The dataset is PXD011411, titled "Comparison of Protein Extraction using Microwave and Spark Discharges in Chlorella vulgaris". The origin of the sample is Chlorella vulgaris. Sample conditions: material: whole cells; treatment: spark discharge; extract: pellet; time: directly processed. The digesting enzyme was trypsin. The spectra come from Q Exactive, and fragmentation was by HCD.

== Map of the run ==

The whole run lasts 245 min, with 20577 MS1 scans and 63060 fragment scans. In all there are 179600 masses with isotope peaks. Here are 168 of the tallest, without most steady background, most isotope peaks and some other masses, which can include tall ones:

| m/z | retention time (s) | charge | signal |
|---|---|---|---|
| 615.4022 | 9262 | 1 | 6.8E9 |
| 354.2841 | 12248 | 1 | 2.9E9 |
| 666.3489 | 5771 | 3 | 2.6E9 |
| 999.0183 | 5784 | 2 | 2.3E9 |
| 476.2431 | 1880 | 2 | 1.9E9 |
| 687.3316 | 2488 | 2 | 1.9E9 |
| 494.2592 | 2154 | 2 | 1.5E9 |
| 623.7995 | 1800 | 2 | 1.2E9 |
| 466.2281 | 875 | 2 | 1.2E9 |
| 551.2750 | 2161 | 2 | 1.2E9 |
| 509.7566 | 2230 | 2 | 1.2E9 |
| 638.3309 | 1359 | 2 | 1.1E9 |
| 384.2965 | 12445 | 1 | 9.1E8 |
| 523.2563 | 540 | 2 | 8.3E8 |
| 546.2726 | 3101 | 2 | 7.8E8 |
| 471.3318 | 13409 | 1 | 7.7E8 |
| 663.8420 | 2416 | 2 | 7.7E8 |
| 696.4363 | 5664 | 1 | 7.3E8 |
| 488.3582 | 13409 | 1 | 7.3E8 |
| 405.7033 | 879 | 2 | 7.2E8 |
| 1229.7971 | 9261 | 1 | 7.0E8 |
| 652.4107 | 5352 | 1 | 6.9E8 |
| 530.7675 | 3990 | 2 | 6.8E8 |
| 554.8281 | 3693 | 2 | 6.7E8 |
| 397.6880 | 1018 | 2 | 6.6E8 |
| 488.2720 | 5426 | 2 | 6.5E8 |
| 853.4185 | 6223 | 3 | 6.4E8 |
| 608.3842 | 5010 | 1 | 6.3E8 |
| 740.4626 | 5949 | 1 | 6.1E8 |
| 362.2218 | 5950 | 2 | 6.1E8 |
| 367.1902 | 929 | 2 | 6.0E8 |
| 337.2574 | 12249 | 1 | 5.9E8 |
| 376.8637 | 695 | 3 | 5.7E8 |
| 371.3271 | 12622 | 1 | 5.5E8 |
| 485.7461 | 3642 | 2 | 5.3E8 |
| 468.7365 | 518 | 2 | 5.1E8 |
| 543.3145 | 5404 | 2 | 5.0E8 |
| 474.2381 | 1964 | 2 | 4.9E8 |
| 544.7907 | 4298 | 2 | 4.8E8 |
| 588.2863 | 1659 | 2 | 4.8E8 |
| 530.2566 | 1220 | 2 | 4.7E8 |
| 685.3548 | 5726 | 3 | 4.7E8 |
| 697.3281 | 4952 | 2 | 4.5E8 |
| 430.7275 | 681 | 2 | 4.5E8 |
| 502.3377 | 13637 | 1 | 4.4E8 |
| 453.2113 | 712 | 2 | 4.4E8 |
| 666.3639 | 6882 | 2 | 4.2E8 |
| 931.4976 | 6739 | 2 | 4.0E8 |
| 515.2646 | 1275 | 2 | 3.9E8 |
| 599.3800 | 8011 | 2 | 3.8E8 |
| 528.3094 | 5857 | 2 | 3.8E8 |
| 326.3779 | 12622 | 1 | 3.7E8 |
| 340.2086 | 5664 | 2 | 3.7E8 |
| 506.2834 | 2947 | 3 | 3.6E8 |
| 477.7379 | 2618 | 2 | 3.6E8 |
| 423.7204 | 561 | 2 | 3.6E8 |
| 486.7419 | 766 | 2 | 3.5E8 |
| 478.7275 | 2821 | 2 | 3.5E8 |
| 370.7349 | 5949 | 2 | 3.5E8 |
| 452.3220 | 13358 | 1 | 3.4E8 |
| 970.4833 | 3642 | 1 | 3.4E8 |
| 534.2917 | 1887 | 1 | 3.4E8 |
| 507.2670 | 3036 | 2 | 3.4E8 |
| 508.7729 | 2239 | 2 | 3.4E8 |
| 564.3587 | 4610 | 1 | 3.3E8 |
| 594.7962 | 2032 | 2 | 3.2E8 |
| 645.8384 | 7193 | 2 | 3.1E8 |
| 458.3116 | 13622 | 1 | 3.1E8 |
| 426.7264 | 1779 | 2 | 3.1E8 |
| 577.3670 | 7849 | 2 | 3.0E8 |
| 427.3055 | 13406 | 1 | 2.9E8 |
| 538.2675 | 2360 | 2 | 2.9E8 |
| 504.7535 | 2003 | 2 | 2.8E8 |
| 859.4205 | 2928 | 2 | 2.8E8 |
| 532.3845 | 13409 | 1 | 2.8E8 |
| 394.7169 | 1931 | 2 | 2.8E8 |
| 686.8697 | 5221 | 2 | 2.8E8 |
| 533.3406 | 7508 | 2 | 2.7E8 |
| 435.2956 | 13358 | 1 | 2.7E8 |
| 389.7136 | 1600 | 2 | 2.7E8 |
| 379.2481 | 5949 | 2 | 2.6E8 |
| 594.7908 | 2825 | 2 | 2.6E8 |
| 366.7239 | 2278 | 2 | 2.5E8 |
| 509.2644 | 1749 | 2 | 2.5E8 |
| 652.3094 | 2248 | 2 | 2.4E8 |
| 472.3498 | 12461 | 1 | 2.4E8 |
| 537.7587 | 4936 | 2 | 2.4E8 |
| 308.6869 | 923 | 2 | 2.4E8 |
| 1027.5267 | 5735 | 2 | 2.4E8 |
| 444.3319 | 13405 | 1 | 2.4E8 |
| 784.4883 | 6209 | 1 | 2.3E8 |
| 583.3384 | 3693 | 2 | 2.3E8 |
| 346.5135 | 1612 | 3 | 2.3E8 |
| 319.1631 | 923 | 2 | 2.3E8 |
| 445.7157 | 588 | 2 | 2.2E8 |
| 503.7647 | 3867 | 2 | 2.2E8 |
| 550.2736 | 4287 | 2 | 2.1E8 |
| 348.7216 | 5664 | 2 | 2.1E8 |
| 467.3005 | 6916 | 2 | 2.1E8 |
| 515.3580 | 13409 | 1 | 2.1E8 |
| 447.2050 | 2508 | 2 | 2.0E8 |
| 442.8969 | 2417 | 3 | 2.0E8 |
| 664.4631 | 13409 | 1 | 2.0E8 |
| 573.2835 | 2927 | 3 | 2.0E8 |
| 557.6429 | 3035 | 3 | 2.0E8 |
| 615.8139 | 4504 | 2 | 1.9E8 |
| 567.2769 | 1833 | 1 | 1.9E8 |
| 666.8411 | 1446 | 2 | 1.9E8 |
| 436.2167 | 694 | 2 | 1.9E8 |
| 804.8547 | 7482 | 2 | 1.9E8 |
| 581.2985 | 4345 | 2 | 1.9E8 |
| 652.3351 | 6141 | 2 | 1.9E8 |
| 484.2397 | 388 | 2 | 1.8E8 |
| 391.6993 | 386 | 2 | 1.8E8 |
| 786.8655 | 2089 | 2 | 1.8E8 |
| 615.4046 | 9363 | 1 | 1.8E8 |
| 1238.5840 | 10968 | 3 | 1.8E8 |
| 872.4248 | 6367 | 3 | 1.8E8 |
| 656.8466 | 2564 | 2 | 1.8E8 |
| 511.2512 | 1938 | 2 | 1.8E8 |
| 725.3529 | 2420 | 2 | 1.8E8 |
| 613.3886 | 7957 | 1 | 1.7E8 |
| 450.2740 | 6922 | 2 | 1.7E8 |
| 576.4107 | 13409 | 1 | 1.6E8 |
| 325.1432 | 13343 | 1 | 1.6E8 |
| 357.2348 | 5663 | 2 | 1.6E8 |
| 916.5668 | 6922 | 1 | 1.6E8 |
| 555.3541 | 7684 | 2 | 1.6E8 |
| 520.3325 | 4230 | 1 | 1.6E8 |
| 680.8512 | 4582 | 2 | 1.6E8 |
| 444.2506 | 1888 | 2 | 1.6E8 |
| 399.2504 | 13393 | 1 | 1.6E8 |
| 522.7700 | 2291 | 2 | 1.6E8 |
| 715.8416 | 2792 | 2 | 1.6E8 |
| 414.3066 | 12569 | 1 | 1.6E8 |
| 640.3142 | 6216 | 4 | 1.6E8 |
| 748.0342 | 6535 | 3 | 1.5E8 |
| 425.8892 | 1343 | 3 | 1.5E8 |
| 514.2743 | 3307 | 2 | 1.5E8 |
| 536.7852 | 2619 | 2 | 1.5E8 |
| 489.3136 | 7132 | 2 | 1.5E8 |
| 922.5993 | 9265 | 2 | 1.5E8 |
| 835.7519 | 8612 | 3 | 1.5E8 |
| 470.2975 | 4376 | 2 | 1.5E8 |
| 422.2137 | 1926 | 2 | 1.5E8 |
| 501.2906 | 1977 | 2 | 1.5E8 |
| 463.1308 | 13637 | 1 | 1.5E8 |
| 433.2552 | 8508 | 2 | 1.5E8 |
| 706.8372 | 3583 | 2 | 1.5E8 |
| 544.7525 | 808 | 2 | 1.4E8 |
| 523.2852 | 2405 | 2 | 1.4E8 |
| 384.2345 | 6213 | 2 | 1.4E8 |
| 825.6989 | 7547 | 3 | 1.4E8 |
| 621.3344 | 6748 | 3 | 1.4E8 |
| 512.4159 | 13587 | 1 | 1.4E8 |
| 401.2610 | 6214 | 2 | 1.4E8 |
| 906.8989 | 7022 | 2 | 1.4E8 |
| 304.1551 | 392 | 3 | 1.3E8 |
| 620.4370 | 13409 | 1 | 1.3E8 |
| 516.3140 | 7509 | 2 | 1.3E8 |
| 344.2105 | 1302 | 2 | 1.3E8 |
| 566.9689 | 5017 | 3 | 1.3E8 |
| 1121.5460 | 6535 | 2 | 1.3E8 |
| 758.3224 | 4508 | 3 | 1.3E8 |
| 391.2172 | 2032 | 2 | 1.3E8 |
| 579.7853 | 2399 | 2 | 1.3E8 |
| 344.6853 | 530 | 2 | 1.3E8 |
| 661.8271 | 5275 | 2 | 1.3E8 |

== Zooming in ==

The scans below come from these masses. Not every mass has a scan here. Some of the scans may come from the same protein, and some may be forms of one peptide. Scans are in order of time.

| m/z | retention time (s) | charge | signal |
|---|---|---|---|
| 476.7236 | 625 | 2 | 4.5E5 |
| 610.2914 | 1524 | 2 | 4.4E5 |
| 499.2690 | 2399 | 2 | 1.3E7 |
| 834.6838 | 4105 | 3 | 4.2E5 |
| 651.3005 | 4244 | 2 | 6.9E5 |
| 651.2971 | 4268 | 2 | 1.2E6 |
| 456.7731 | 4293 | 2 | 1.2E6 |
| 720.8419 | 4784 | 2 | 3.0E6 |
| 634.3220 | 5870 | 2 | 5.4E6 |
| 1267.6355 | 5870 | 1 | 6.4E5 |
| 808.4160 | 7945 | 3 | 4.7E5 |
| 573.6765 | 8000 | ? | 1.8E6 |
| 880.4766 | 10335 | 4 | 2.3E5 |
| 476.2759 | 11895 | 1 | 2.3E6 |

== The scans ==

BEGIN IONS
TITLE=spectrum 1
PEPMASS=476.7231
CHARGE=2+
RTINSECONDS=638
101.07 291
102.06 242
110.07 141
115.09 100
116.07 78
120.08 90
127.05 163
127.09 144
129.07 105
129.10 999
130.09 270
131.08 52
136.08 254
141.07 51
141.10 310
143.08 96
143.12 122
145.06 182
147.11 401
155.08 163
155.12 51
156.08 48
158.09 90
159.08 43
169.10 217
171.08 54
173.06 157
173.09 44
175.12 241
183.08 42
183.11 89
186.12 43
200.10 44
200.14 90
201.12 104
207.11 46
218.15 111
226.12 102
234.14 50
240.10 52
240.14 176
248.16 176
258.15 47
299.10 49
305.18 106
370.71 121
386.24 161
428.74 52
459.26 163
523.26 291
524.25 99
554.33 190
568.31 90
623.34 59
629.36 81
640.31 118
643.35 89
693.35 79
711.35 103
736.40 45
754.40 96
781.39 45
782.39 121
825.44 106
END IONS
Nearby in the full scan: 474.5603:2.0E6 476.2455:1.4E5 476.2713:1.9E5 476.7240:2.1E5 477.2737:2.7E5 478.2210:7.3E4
Sequence: GDSGIAM(+15.99)ASK [99%]
Protein: HP domain-containing protein (D9Q98_003221, A0A9D4TTJ5)
Peak assignments: 129.10 (y1-H2O), 130.09 (y1-NH3), 145.06 (a2), 147.11 (y1), 173.06 (b2), 234.14 (y2), 299.10 (b4-H2O), 305.18 (y3), 459.26 (y5-CH4SO), 523.26 (y5), 629.36 (y7-CH4SO)

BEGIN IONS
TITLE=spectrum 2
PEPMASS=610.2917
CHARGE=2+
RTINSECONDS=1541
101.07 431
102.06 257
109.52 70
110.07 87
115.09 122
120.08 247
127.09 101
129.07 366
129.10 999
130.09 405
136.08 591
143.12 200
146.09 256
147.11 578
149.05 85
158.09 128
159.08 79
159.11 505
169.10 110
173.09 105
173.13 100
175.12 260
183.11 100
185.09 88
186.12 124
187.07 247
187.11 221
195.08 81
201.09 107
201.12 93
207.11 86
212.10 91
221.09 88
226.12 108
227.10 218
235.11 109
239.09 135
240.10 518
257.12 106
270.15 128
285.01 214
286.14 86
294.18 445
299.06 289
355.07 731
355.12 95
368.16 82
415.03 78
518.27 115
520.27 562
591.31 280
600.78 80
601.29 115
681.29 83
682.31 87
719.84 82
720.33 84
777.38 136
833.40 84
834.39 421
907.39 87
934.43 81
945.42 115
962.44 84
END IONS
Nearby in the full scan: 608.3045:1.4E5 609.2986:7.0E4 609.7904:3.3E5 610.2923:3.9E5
Sequence: QQQGGEAPEFK isolated at M+1 [99%]
Protein: HP domain-containing protein (D9Q98_003221, A0A9D4TTJ5)
Peak assignments: 101.07 (a1), 102.06 (imm(E)), 120.08 (imm(F)), 129.10 (y1-H2O), 130.09 (y1-NH3), 147.11 (y1), 240.10 (b2-NH3), 257.12 (b2), 294.18 (y2), 368.16 (b3-NH3), 520.27 (y4), 591.31 (y5), 600.78 (precursor-H2O++), 601.29 (precursor-H2O++ isotope), 681.29 (b7-H2O), 777.38 (y7), 834.39 (y8), 907.39 (b9-H2O), 945.42 (y9-NH3), 962.44 (y9)

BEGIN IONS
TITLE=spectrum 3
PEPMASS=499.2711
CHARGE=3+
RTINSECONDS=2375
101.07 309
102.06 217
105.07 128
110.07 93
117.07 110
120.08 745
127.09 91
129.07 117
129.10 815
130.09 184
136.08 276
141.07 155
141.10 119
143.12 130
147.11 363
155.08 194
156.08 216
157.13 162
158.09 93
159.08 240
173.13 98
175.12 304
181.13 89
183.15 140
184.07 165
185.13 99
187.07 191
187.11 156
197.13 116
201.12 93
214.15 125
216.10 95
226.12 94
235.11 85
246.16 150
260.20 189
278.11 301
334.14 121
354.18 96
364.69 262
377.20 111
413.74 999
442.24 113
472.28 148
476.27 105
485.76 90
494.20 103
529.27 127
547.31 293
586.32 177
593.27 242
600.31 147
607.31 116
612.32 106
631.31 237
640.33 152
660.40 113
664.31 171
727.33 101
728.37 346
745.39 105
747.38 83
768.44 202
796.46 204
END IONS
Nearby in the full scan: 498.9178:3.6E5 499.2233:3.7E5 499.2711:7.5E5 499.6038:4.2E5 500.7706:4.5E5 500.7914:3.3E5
Sequence: RPSTPTKPGAGAEAR [85%]
Protein: 5-methyltetrahydropteroyltriglutamate--homocysteine S-methyltransferase (D9Q98_006405, A0A9D4TK58)
Peak assignments: 102.06 (imm(E)), 158.09 (y1-NH3), 175.12 (y1), 246.16 (y2), 364.69 (y8++), 442.24 (b4), 631.31 (y7), 640.33 (b6), 728.37 (y8), 768.44 (b7)

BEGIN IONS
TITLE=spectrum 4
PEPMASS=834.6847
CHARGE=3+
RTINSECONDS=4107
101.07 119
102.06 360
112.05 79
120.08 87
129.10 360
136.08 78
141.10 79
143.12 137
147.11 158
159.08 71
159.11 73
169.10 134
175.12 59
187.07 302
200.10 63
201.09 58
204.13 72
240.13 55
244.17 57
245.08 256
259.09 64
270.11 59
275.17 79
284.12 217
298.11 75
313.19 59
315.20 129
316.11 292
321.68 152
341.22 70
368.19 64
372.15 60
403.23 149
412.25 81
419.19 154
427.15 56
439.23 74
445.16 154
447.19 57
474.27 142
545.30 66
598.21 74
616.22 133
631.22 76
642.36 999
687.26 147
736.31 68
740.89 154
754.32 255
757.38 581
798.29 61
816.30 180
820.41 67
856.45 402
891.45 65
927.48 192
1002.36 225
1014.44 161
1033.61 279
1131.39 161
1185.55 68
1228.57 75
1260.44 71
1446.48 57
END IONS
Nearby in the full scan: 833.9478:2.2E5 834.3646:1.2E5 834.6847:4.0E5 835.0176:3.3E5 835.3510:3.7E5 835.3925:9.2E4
Sequence: AGGGEEDAEGEEEADEAVDPAAGAAGK [99%]
Protein: HP domain-containing protein (D9Q98_003221, A0A9D4TTJ5)
Peak assignments: 101.07 (a2), 102.06 (imm(E)), 129.10 (y1-H2O), 141.10 (internal-PA-CO), 147.11 (y1), 159.08 (internal-GE-CO), 169.10 (internal-PA), 187.07 (internal-GE), 200.10 (internal-AAG), 201.09 (internal-AE), 204.13 (y2), 240.13 (internal-PAA), 245.08 (internal-ED), 259.09 (internal-EE), 275.17 (y3), 284.12 (internal-DPA), 298.11 (internal-GEE-H2O), 316.11 (internal-GEE), 321.68 (y8++), 368.19 (internal-PAAGA), 372.15 (b5), 403.23 (y5), 439.23 (internal-PAAGAA), 445.16 (internal-EEDA), 474.27 (y6), 545.30 (y7), 598.21 (b7-H2O), 616.22 (b7), 642.36 (y8), 687.26 (b8), 757.38 (y9), 798.29 (b9-H2O), 816.30 (b9), 856.45 (y10), 927.48 (y11), 1002.36 (b11), 1131.39 (b12), 1260.44 (b13)

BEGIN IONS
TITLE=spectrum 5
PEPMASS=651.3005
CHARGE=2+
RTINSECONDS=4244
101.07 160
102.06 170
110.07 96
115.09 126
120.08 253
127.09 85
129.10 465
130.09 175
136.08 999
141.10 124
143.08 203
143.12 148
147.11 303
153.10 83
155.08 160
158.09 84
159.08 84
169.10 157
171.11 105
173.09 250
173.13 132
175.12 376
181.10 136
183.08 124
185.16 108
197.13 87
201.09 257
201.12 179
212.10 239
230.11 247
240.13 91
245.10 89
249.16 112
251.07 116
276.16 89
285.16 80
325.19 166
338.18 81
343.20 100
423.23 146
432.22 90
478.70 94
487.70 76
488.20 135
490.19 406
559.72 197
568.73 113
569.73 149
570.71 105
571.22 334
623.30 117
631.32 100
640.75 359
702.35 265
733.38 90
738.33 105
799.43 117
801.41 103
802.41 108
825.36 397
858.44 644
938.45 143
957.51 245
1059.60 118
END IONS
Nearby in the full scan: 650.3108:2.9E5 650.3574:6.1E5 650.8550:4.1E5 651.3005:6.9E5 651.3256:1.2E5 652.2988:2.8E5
Sequence: EAYLSDAEFEK [99%]
Protein: HP domain-containing protein (D9Q98_003221, A0A9D4TTJ5)
Peak assignments: 102.06 (a1), 120.08 (imm(F)), 129.10 (y1-H2O), 130.09 (y1-NH3), 136.08 (imm(Y)), 147.11 (y1), 173.09 (a2), 183.08 (b2-H2O), 201.09 (b2), 276.16 (y2), 423.23 (y3), 623.30 (y5), 738.33 (y6), 825.36 (y7), 938.45 (y8)

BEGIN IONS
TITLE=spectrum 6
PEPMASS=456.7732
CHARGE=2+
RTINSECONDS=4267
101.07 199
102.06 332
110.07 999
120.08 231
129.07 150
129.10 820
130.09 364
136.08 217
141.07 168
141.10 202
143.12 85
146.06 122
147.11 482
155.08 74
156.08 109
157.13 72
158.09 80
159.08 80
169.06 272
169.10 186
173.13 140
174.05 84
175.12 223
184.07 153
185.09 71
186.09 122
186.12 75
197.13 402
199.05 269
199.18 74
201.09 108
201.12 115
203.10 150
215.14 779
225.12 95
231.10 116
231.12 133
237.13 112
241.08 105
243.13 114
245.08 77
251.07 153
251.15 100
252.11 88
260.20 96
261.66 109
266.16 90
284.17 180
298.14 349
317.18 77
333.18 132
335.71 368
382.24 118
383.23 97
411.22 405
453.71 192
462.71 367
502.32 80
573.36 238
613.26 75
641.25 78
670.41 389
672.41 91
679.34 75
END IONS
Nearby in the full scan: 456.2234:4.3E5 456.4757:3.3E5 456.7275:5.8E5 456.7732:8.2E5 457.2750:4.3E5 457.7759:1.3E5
Sequence: ELPAELIK [99%]
Protein: 5-methyltetrahydropteroyltriglutamate--homocysteine S-methyltransferase (D9Q98_006405, A0A9D4TK58)
Peak assignments: 102.06 (a1), 129.10 (y1-H2O), 130.09 (y1-NH3), 147.11 (y1), 215.14 (a2), 225.12 (b2-H2O), 243.13 (b2), 260.20 (y2), 298.14 (internal-PAE), 335.71 (y6++), 383.23 (a4), 411.22 (b4), 502.32 (y4), 573.36 (y5), 670.41 (y6)

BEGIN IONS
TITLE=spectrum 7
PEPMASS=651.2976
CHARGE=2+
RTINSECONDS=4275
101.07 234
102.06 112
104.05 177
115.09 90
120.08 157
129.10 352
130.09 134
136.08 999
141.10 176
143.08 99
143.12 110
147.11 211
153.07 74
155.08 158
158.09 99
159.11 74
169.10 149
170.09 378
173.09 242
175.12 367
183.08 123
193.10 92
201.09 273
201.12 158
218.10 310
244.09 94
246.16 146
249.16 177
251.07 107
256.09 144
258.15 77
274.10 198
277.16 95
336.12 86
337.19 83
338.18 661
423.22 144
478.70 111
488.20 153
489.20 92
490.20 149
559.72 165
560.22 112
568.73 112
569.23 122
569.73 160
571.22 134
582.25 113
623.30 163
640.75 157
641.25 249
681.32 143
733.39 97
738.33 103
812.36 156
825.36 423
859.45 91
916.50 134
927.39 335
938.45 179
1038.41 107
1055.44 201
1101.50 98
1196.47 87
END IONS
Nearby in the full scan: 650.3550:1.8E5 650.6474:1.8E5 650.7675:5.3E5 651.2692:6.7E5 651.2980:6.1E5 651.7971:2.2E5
Same precursor as scan 5. Recurring here: that scan's b2, y1, y3, y5, y6, y7 and y8.
Sequence: EAYLSDAEFEK [99%]
Protein: HP domain-containing protein (D9Q98_003221, A0A9D4TTJ5)
Peak assignments: 102.06 (a1), 120.08 (imm(F)), 129.10 (y1-H2O), 130.09 (y1-NH3), 136.08 (imm(Y)), 147.11 (y1), 173.09 (a2), 183.08 (b2-H2O), 201.09 (b2), 256.09 (internal-SDA-H2O), 258.15 (y2-H2O), 274.10 (internal-SDA), 423.22 (y3), 623.30 (y5), 738.33 (y6), 825.36 (y7), 938.45 (y8), 1101.50 (y9)

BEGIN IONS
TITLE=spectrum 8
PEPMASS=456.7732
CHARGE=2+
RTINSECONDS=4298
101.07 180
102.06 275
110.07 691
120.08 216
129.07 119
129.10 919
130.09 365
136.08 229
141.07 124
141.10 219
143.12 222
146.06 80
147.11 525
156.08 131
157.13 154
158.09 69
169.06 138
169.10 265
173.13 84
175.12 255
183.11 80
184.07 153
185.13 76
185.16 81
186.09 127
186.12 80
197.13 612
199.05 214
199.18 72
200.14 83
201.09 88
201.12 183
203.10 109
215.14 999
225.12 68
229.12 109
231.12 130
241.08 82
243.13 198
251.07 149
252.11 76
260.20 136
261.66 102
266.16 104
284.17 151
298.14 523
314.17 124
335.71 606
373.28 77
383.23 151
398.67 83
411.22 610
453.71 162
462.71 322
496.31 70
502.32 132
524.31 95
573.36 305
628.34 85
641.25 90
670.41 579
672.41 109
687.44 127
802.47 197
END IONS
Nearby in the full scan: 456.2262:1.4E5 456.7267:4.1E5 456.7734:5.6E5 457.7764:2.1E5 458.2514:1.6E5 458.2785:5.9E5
The same precursor as scan 6. Recurring here: that scan's b2, b4, y1, y2, y4, y5, y6 and y6++.
Sequence: ELPAELIK [99%]
Protein: 5-methyltetrahydropteroyltriglutamate--homocysteine S-methyltransferase (D9Q98_006405, A0A9D4TK58)
Peak assignments: 102.06 (a1), 129.10 (y1-H2O), 130.09 (y1-NH3), 147.11 (y1), 215.14 (a2), 225.12 (b2-H2O), 243.13 (b2), 260.20 (y2), 298.14 (internal-PAE), 314.17 (internal-AEL), 335.71 (y6++), 373.28 (y3), 383.23 (a4), 411.22 (b4), 502.32 (y4), 524.31 (internal-PAELI), 573.36 (y5), 670.41 (y6)

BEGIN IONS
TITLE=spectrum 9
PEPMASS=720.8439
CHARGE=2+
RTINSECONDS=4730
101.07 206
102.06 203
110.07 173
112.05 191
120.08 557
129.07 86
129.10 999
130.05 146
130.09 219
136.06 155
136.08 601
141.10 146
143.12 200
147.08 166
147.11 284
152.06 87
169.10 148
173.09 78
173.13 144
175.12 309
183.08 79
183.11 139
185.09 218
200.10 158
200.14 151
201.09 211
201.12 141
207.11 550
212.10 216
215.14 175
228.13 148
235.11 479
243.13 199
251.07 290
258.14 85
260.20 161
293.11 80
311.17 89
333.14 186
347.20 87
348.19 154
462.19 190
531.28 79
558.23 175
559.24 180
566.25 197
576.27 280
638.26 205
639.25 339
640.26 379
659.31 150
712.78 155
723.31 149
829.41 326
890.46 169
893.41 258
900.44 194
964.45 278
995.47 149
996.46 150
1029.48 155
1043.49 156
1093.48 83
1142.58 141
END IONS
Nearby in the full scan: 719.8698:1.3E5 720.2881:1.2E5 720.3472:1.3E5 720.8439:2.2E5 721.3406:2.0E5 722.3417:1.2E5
Sequence: SFLEAGLM(+15.99)GGDATR [99%]
Protein: 5-methyltetrahydropteroyltriglutamate--homocysteine S-methyltransferase (D9Q98_006405, A0A9D4TK58)
Peak assignments: 102.06 (imm(E)), 120.08 (imm(F)), 175.12 (y1), 207.11 (a2), 235.11 (b2), 347.20 (y3), 348.19 (b3), 559.24 (y6-NH3), 576.27 (y6), 659.31 (y7-CH4SO), 723.31 (y7), 829.41 (y9-CH4SO), 893.41 (y9), 964.45 (y10), 1093.48 (y11), 1142.58 (y12-CH4SO)

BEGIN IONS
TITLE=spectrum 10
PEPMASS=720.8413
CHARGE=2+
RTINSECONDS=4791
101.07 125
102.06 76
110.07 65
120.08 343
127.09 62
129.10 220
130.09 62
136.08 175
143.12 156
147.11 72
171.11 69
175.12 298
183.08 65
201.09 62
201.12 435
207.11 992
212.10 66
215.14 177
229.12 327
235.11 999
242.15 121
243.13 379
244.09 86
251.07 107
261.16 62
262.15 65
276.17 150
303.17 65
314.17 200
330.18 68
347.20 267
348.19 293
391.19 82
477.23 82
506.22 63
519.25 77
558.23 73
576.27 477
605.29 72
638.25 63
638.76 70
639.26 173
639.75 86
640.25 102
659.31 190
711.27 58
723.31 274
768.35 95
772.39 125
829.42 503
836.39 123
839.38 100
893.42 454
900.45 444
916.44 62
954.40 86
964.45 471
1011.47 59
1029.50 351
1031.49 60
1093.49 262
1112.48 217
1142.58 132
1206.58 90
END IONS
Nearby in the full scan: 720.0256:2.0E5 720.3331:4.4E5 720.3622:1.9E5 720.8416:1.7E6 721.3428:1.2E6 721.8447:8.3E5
Same precursor as scan 9. Recurring here: scan 9's b3, y1, y3, y6, y7, y9, y10 and y11.
Sequence: SFLEAGLM(+15.99)GGDATR [99%]
Protein: 5-methyltetrahydropteroyltriglutamate--homocysteine S-methyltransferase (D9Q98_006405, A0A9D4TK58)
Peak assignments: 102.06 (imm(E)), 120.08 (imm(F)), 143.12 (internal-GL-CO), 171.11 (internal-GL), 175.12 (y1), 183.08 (internal-EA-H2O), 201.09 (internal-EA), 207.11 (a2), 215.14 (internal-LE-CO), 235.11 (b2), 242.15 (internal-AGL), 243.13 (internal-LE), 244.09 (internal-GDA), 261.16 (internal-FL), 276.17 (y2), 314.17 (internal-LEA), 330.18 (b3-H2O), 347.20 (y3), 348.19 (b3), 477.23 (b4), 519.25 (y5), 576.27 (y6), 605.29 (b6), 659.31 (y7-CH4SO), 723.31 (y7), 772.39 (y8-CH4SO), 829.42 (y9-CH4SO), 836.39 (y8), 893.42 (y9), 900.45 (y10-CH4SO), 964.45 (y10), 1029.50 (y11-CH4SO), 1093.49 (y11), 1142.58 (y12-CH4SO), 1206.58 (y12)

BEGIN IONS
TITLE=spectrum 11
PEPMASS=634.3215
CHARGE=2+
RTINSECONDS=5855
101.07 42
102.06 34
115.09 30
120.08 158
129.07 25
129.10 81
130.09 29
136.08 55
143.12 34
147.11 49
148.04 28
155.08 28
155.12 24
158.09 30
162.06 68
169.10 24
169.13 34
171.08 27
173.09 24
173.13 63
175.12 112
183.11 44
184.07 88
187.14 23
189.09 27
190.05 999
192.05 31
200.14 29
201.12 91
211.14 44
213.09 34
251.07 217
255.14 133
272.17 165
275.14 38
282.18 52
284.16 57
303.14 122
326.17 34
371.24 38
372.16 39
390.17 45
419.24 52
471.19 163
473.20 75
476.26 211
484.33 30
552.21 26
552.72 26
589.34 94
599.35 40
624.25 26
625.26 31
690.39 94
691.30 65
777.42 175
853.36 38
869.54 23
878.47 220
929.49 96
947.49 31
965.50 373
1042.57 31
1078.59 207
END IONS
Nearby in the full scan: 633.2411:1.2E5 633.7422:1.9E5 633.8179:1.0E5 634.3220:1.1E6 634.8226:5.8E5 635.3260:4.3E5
Sequence: (+42.01)-M(+15.99)ISTSTIGFPR [99%]
Protein: 5-methyltetrahydropteroyltriglutamate--homocysteine S-methyltransferase (D9Q98_006405, A0A9D4TK58)
Peak assignments: 120.08 (imm(F)), 158.09 (y1-NH3), 162.06 (a1), 171.08 (internal-ST-H2O), 173.13 (internal-IS-CO), 175.12 (y1), 183.11 (internal-IS-H2O), 189.09 (internal-ST), 190.05 (b1), 201.12 (internal-IS), 255.14 (y2-NH3), 272.17 (y2), 275.14 (a2), 303.14 (b2), 326.17 (b3-CH4SO), 372.16 (b3-H2O), 390.17 (b3), 419.24 (y3), 473.20 (b4-H2O), 476.26 (y4), 589.34 (y5), 690.39 (y6), 777.42 (y7), 878.47 (y8), 947.49 (y9-H2O), 965.50 (y9), 1078.59 (y10)

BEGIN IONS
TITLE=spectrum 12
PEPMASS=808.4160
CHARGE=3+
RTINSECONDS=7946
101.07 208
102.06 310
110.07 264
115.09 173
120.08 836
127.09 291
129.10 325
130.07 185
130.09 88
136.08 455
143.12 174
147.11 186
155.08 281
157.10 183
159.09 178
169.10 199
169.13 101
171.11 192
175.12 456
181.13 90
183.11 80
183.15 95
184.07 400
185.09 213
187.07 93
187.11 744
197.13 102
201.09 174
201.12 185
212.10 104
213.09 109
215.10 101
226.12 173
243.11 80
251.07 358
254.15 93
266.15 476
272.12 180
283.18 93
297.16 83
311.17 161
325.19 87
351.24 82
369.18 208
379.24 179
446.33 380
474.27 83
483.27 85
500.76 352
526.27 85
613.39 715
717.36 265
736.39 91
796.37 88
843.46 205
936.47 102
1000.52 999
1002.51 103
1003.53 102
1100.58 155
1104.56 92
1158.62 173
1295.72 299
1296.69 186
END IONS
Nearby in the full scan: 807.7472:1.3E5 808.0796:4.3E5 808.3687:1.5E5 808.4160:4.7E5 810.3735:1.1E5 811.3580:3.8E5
Sequence: DVGPGVYDVHSPVVPSVGWLADR isolated at M+2 [90%]
Protein: 5-methyltetrahydropteroyltriglutamate--homocysteine S-methyltransferase (D9Q98_006405, A0A9D4TK58)
Peak assignments: 110.07 (imm(H)), 136.08 (imm(Y)), 159.09 (imm(W)), 175.12 (y1), 187.11 (a2), 212.10 (internal-GPG), 215.10 (b2), 254.15 (internal-VGP), 272.12 (b3), 311.17 (internal-VGPG), 369.18 (b4), 474.27 (y4), 500.76 (y9++), 717.36 (y6), 1000.52 (y9), 1295.72 (y12)

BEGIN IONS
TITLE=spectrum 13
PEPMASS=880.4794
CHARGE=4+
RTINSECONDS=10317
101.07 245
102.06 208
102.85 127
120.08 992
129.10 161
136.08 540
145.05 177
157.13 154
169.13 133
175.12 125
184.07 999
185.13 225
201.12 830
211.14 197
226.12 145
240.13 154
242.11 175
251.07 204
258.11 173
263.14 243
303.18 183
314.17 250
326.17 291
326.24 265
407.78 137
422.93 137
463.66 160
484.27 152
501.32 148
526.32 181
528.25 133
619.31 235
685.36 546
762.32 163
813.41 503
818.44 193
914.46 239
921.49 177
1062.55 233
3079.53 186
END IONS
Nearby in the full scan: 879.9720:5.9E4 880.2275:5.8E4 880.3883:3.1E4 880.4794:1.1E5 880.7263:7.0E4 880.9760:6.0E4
Sequence: LAEIVAVAEAVQGAAPGSIQPLDLAAFTGAPEGVQR isolated at M+2 [90%]
Protein: 5-methyltetrahydropteroyltriglutamate--homocysteine S-methyltransferase (D9Q98_006405, A0A9D4TK58)
Peak assignments: 101.07 (imm(Q)), 102.06 (imm(E)), 120.08 (imm(F)), 157.13 (a2), 175.12 (y1), 185.13 (b2), 226.12 (internal-APG), 240.13 (internal-AAP), 242.11 (internal-PGS), 303.18 (y2), 314.17 (b3), 326.17 (internal-PLD), 526.32 (b5), 685.36 (y6), 813.41 (y8), 914.46 (y9), 1062.55 (y21++)

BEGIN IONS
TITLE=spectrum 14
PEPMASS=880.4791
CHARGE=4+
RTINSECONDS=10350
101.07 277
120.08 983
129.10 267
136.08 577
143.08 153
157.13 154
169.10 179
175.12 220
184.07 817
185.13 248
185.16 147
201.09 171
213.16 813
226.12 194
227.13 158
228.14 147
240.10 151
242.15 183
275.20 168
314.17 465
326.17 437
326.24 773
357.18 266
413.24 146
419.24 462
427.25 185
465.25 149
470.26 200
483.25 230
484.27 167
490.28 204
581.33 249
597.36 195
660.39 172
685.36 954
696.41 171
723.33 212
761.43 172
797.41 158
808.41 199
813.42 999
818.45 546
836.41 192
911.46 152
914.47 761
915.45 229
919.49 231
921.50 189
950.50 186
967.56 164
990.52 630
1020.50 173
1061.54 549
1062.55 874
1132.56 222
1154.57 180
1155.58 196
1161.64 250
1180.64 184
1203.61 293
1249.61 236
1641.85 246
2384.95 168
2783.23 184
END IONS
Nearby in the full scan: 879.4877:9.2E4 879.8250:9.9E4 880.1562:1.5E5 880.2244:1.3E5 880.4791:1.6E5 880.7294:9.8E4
Sequence: LAEIVAVAEAVQGAAPGSIQPLDLAAFTGAPEGVQR isolated at M+2 [90%]
Protein: 5-methyltetrahydropteroyltriglutamate--homocysteine S-methyltransferase (D9Q98_006405, A0A9D4TK58)
Peak assignments: 101.07 (imm(Q)), 120.08 (imm(F)), 157.13 (a2), 175.12 (y1), 185.13 (b2), 226.12 (internal-APG), 242.15 (internal-AVA), 314.17 (b3), 326.17 (internal-PLD), 413.24 (internal-AEIV), 427.25 (b4), 483.25 (internal-PGSIQ), 581.33 (internal-PLDLAA), 597.36 (b6), 685.36 (y6), 813.42 (y8), 914.47 (y9), 1061.54 (y10), 1062.55 (y21++), 1132.56 (y11), 1203.61 (y12), 1641.85 (y16)

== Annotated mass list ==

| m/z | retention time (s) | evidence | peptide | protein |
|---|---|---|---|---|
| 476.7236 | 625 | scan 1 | GDSGIAM(+15.99)ASK | HP domain-containing protein (A0A9D4TTJ5) |
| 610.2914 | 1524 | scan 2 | QQQGGEAPEFK isolated at M+1 | HP domain-containing protein (A0A9D4TTJ5) |
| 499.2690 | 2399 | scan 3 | RPSTPTKPGAGAEAR | 5-methyltetrahydropteroyltriglutamate--homocysteine S-methyltransferase (A0A9D4TK58) |
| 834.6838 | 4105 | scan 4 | AGGGEEDAEGEEEADEAVDPAAGAAGK | HP domain-containing protein (A0A9D4TTJ5) |
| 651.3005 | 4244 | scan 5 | EAYLSDAEFEK | HP domain-containing protein (A0A9D4TTJ5) |
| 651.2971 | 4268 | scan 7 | EAYLSDAEFEK | HP domain-containing protein (A0A9D4TTJ5) |
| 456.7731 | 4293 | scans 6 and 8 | ELPAELIK | 5-methyltetrahydropteroyltriglutamate--homocysteine S-methyltransferase (A0A9D4TK58) |
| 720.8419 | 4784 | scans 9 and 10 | SFLEAGLM(+15.99)GGDATR | 5-methyltetrahydropteroyltriglutamate--homocysteine S-methyltransferase (A0A9D4TK58) |
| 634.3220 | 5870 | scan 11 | (+42.01)-M(+15.99)ISTSTIGFPR | 5-methyltetrahydropteroyltriglutamate--homocysteine S-methyltransferase (A0A9D4TK58) |
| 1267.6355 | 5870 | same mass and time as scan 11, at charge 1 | (+42.01)-M(+15.99)ISTSTIGFPR | 5-methyltetrahydropteroyltriglutamate--homocysteine S-methyltransferase (A0A9D4TK58) |
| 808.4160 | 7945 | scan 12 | DVGPGVYDVHSPVVPSVGWLADR isolated at M+2 | 5-methyltetrahydropteroyltriglutamate--homocysteine S-methyltransferase (A0A9D4TK58) |
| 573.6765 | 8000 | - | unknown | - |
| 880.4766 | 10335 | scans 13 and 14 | LAEIVAVAEAVQGAAPGSIQPLDLAAFTGAPEGVQR isolated at M+2 | 5-methyltetrahydropteroyltriglutamate--homocysteine S-methyltransferase (A0A9D4TK58) |
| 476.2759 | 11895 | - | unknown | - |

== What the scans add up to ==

- Scans 1, 2, 4, 5 and 7: 4 peptides of HP domain-containing protein (D9Q98_003221, A0A9D4TTJ5). These scans cover residues 76-86, 108-134 and 444-464 of its 491 residues.
- Scans 3, 6, 8, 9, 10, 11, 12, 13 and 14: 6 peptides of 5-methyltetrahydropteroyltriglutamate--homocysteine S-methyltransferase (D9Q98_006405, A0A9D4TK58). These scans cover residues 1-11, 371-414, 691-713, 716-729 and 779-793 of its 811 residues.